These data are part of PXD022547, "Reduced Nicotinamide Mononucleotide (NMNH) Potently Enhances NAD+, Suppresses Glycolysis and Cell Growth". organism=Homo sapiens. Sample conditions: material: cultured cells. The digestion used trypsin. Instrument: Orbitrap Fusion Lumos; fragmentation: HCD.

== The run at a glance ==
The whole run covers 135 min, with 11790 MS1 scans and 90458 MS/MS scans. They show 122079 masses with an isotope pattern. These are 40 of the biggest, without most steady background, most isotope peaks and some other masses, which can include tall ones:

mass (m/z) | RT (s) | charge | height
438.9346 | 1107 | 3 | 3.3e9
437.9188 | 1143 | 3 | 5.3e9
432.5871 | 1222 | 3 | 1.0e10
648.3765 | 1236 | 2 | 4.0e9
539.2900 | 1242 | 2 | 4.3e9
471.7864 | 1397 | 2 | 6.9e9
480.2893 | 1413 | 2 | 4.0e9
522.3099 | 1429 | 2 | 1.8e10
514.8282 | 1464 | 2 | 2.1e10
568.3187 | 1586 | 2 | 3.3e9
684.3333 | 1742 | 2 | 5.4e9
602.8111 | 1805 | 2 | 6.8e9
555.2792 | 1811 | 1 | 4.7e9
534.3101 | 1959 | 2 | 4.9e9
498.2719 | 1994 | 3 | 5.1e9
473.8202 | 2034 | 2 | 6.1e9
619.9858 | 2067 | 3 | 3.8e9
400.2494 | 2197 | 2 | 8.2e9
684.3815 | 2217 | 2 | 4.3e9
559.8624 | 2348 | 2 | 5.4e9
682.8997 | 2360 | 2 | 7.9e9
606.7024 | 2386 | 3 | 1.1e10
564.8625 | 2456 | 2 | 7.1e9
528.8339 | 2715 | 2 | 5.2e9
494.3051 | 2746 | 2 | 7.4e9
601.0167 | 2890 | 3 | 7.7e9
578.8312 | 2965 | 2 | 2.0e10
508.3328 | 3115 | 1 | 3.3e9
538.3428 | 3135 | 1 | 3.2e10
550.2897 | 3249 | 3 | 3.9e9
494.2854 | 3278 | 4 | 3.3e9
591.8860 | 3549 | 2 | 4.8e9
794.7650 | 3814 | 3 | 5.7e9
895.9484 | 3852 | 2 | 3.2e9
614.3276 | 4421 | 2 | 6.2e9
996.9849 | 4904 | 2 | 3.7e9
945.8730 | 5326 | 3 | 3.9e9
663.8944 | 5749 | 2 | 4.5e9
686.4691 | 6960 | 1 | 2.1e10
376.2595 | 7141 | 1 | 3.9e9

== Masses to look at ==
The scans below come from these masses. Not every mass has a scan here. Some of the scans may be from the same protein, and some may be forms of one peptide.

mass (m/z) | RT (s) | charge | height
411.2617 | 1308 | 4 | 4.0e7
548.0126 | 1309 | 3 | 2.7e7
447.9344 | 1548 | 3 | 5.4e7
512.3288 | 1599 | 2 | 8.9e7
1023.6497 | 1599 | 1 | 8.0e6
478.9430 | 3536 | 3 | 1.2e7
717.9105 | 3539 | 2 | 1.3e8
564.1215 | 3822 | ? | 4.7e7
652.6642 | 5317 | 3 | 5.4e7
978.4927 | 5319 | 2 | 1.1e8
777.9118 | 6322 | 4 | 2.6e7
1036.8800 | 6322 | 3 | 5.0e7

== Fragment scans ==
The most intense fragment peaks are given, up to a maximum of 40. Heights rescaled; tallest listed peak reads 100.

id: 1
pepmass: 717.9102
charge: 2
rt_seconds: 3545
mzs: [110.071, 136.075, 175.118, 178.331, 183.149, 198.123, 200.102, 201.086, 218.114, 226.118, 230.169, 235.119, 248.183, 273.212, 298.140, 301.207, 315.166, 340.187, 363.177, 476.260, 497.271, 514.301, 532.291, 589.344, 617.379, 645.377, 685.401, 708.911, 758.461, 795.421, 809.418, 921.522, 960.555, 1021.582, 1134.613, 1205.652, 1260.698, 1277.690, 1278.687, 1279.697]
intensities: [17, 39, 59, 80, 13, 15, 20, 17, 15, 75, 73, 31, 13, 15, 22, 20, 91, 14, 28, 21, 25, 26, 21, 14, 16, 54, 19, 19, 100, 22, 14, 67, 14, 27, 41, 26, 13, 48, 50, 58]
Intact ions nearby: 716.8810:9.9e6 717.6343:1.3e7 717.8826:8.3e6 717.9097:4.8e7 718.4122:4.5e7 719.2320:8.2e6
Proposed peptides:
#1 [TMT6plex]-ASSGLLYPLER 99%
Source protein: FACT complex subunit SSRP1 (SSRP1, Q08945)
Annotated peaks: 175.118: y1, 514.301: y4, 960.555: y8, 1134.613: y10, 301.207: b1, 532.291: b4, 645.377: b5, 758.461: b6, 921.522: b7, 1260.698: b10, 497.271: y4-NH3, 273.212: a1, 617.379: a5, 708.911: precursor-H2O(2+), 340.187: int. PLE, 136.075: imm. Y, 230.169: whole tag

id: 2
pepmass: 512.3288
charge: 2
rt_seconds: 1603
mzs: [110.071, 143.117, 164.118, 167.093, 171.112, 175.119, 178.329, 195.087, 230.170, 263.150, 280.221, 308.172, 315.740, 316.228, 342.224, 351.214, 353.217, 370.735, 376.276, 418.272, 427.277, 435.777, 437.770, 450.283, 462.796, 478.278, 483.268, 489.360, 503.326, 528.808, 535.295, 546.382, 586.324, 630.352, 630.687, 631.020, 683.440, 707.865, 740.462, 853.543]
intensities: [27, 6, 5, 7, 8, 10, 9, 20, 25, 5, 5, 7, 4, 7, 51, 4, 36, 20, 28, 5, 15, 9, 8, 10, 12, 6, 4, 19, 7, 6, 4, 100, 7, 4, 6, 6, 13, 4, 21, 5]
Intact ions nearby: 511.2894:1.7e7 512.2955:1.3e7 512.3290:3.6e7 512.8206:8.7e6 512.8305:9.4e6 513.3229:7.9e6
Proposed peptides:
#1 VALGHGLK[TMT6plex] 99%
Source protein: FACT complex subunit SSRP1 (SSRP1, Q08945)
Annotated peaks: 376.276: y1, 489.360: y2, 546.382: y3, 683.440: y4, 342.224: y4(2+), 740.462: y5, 370.735: y5(2+), 853.543: y6, 427.277: y6(2+), 462.796: y7(2+), 171.112: b2, 478.278: b5, 535.295: b6, 143.117: a2, 450.283: a5, 503.326: precursor-H2O(2+), 167.093: int. GH-CO, 195.087: int. GH, 308.172: int. LGH, 110.071: imm. H, 230.170: whole tag

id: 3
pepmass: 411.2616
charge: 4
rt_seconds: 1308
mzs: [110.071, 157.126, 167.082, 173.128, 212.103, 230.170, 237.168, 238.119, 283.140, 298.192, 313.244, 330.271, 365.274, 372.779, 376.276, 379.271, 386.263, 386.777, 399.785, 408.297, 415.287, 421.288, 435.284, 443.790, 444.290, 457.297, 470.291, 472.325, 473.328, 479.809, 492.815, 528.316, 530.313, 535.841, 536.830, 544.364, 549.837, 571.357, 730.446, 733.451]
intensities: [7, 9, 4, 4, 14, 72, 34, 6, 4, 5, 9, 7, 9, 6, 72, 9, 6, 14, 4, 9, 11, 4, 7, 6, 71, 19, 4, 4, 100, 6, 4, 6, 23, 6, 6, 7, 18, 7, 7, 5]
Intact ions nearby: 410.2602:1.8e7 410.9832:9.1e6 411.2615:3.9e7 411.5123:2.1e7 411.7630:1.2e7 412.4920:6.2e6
Proposed peptides:
#1 [TMT6plex]-KGK[TMT6plex]DPNAPK[TMT6plex] 55%
#2 K[TMT6plex]GK[TMT6plex]DPNAPK[TMT6plex] 40%
Too few site-determining ions to place the modification firmly.
Source protein: FACT complex subunit SSRP1 (SSRP1, Q08945)
Annotated peaks for the leading candidate: 376.276: y1, 473.328: y2, 237.168: y2(2+), 544.364: y3, 415.287: b2, 386.777: b3(2+), 444.290: b4(2+), 492.815: b5(2+), 549.837: b6(2+), 435.284: b4-H2O(2+), 330.271: a1, 212.103: int. PN, 283.140: int. PNA, 530.313: int. GK[TMT6plex]D, 230.170: whole tag

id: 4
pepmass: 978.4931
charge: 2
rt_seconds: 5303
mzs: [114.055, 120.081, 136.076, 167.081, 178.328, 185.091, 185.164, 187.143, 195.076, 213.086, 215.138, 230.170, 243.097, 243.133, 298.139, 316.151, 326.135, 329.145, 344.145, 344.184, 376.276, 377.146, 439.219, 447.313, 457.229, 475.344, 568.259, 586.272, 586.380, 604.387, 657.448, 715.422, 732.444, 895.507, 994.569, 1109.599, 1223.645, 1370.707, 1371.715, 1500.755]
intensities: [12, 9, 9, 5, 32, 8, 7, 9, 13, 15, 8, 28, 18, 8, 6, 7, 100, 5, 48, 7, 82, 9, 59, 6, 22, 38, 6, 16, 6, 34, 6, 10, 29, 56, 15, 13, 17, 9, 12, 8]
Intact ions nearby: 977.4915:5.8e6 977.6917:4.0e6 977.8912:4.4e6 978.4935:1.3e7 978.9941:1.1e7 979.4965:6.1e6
Proposed peptides:
#1 [Acetyl]-AETLEFNDVYQEVK[TMT6plex] 99%
Source protein: FACT complex subunit SSRP1 (SSRP1, Q08945)
Annotated peaks: 376.276: y1, 475.344: y2, 604.387: y3, 732.444: y4, 895.507: y5, 994.569: y6, 1109.599: y7, 1223.645: y8, 1370.707: y9, 114.055: b1, 243.097: b2, 344.145: b3, 457.229: b4, 586.272: b5, 586.380: y3-H2O, 715.422: y4-NH3, 326.135: b3-H2O, 439.219: b4-H2O, 568.259: b5-H2O, 316.151: a3, 187.143: int. TL-CO, 215.138: int. TL, 243.133: int. LE, 329.145: int. NDV, 377.146: int. FND, 120.081: imm. F, 136.076: imm. Y, 230.170: whole tag, 1371.715: y9 M+1

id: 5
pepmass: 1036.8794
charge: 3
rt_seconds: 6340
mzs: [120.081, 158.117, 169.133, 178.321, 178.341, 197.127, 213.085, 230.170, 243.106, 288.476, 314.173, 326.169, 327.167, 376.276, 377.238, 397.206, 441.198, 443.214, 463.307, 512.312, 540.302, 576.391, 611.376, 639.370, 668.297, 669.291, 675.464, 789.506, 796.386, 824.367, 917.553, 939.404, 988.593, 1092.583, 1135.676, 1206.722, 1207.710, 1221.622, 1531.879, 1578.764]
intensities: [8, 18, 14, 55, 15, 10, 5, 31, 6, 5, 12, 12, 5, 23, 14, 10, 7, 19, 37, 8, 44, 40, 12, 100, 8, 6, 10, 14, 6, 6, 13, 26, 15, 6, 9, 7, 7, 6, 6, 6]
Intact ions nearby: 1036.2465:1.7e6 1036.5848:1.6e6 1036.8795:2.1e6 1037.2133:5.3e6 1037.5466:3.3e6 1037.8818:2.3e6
Proposed peptides:
#1 [TMT6plex]-FYVPPTQEDGVDPVEAFAQNVLSK[TMT6plex] 99%
Source protein: FACT complex subunit SSRP1 (SSRP1, Q08945)
Annotated peaks: 376.276: y1, 463.307: y2, 576.391: y3, 675.464: y4, 789.506: y5, 917.553: y6, 988.593: y7, 1135.676: y8, 1206.722: y9, 1531.879: y12, 377.238: b1, 540.302: b2, 639.370: b3, 512.312: a2, 611.376: a3, 169.133: int. VP-CO, 197.127: int. VP, 213.085: int. DP, 326.169: int. PVE, 327.167: int. PTQ, 397.206: int. PVEA, 441.198: int. DPVE, 120.081: imm. F, 230.170: whole tag

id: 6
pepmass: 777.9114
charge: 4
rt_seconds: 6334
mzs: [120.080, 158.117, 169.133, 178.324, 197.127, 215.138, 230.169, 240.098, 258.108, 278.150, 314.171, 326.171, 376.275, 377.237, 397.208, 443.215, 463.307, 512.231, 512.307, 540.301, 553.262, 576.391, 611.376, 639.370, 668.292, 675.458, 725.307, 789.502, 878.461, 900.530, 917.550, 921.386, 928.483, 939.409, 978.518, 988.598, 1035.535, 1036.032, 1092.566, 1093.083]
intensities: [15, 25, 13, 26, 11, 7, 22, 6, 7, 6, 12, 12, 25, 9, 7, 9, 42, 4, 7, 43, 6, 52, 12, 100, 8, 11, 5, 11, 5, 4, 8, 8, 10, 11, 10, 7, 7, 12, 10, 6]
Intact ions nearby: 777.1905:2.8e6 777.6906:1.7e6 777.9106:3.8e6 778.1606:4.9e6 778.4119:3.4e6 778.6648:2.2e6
Same neutral mass as scan 5, at another charge and at about the same time. The peaks in common include that scan's b2, b3, y1, y2, y3, y4, y5 and y7.
Proposed peptides:
#1 [TMT6plex]-FYVPPTQEDGVDPVEAFAQNVLSK[TMT6plex] 90%
Source protein: FACT complex subunit SSRP1 (SSRP1, Q08945)
Annotated peaks: 376.275: y1, 463.307: y2, 576.391: y3, 675.458: y4, 789.502: y5, 988.598: y7, 377.237: b1, 540.301: b2, 639.370: b3, 900.530: y6-NH3, 512.307: a2, 611.376: a3, 169.133: int. VP-CO, 197.127: int. VP, 240.098: int. QE-H2O, 258.108: int. QE, 326.171: int. PVE, 397.208: int. PVEA, 553.262: int. PPTQE, 668.292: int. PPTQED, 120.080: imm. F, 230.169: whole tag

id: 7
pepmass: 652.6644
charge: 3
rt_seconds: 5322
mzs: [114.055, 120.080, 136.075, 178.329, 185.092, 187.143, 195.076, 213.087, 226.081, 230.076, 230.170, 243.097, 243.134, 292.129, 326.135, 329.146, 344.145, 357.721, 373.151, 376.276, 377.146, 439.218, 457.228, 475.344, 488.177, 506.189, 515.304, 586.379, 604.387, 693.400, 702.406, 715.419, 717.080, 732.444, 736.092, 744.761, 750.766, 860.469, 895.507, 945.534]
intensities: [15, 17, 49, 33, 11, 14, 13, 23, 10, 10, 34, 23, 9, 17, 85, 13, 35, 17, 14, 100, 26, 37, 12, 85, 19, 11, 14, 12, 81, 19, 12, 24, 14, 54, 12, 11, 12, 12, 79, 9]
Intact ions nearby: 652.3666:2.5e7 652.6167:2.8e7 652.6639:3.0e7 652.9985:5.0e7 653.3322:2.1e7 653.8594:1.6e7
Same neutral mass as scan 4, at another charge and at about the same time. Recurring here: scan 4's b2, b3, b4, y1, y2, y3, y4 and y5.
Proposed peptides:
#1 [Acetyl]-AETLEFNDVYQEVK[TMT6plex] 99%
Source protein: FACT complex subunit SSRP1 (SSRP1, Q08945)
Annotated peaks: 376.276: y1, 475.344: y2, 604.387: y3, 732.444: y4, 895.507: y5, 114.055: b1, 243.097: b2, 344.145: b3, 457.228: b4, 586.379: y3-H2O, 715.419: y4-NH3, 357.721: y4-H2O(2+), 326.135: b3-H2O, 439.218: b4-H2O, 230.076: int. ND, 243.134: int. LE, 292.129: int. YQ, 329.146: int. NDV, 377.146: int. FND, 506.189: int. EFND, 120.080: imm. F, 136.075: imm. Y, 230.170: whole tag

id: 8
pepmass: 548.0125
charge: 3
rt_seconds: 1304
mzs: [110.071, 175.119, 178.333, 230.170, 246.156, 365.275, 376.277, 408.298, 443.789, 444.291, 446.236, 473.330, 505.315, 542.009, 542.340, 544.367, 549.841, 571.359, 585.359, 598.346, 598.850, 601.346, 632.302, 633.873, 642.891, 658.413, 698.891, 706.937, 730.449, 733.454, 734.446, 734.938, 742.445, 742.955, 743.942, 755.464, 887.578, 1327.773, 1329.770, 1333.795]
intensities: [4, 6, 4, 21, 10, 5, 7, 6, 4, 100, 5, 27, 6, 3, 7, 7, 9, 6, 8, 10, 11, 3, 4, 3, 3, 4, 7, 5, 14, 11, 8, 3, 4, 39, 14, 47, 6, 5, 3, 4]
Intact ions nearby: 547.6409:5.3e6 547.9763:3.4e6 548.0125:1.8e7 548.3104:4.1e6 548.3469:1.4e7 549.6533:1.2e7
Proposed peptides:
#1 [TMT6plex]-KGK[TMT6plex]DPNAPK[TMT6plex] 65%
#2 K[TMT6plex]GK[TMT6plex]DPNAPK[TMT6plex] 30%
Too few site-determining ions to place the modification firmly.
Source protein: FACT complex subunit SSRP1 (SSRP1, Q08945)
Annotated peaks for the leading candidate: 376.277: y1, 473.330: y2, 544.367: y3, 658.413: y4, 755.464: y5, 642.891: y8(2+), 887.578: b4, 444.291: b4(2+), 549.841: b6(2+), 585.359: b7(2+), 542.009: precursor-H2O(3+), 542.340: precursor-NH3(3+), 230.170: whole tag

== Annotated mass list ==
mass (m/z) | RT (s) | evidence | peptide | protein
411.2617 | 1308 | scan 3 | [TMT6plex]-KGK[TMT6plex]DPNAPK[TMT6plex] (site uncertain) | SSRP1
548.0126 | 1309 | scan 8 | [TMT6plex]-KGK[TMT6plex]DPNAPK[TMT6plex] (site uncertain) | SSRP1
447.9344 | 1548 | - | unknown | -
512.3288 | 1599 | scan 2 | VALGHGLK[TMT6plex] | SSRP1
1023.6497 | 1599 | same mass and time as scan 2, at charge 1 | VALGHGLK[TMT6plex] | SSRP1
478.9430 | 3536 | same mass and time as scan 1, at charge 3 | [TMT6plex]-ASSGLLYPLER | SSRP1
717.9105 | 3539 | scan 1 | [TMT6plex]-ASSGLLYPLER | SSRP1
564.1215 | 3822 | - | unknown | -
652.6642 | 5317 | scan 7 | [Acetyl]-AETLEFNDVYQEVK[TMT6plex] | SSRP1
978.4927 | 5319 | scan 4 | [Acetyl]-AETLEFNDVYQEVK[TMT6plex] | SSRP1
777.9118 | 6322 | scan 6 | [TMT6plex]-FYVPPTQEDGVDPVEAFAQNVLSK[TMT6plex] | SSRP1
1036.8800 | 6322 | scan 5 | [TMT6plex]-FYVPPTQEDGVDPVEAFAQNVLSK[TMT6plex] | SSRP1

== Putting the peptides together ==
- Scans 1, 2, 3, 4, 5, 6, 7 and 8: 5 peptides of FACT complex subunit SSRP1 (SSRP1, Q08945). These scans cover residues 2-15, 56-63, 165-188, 347-357 and 540-548 of its 709 residues.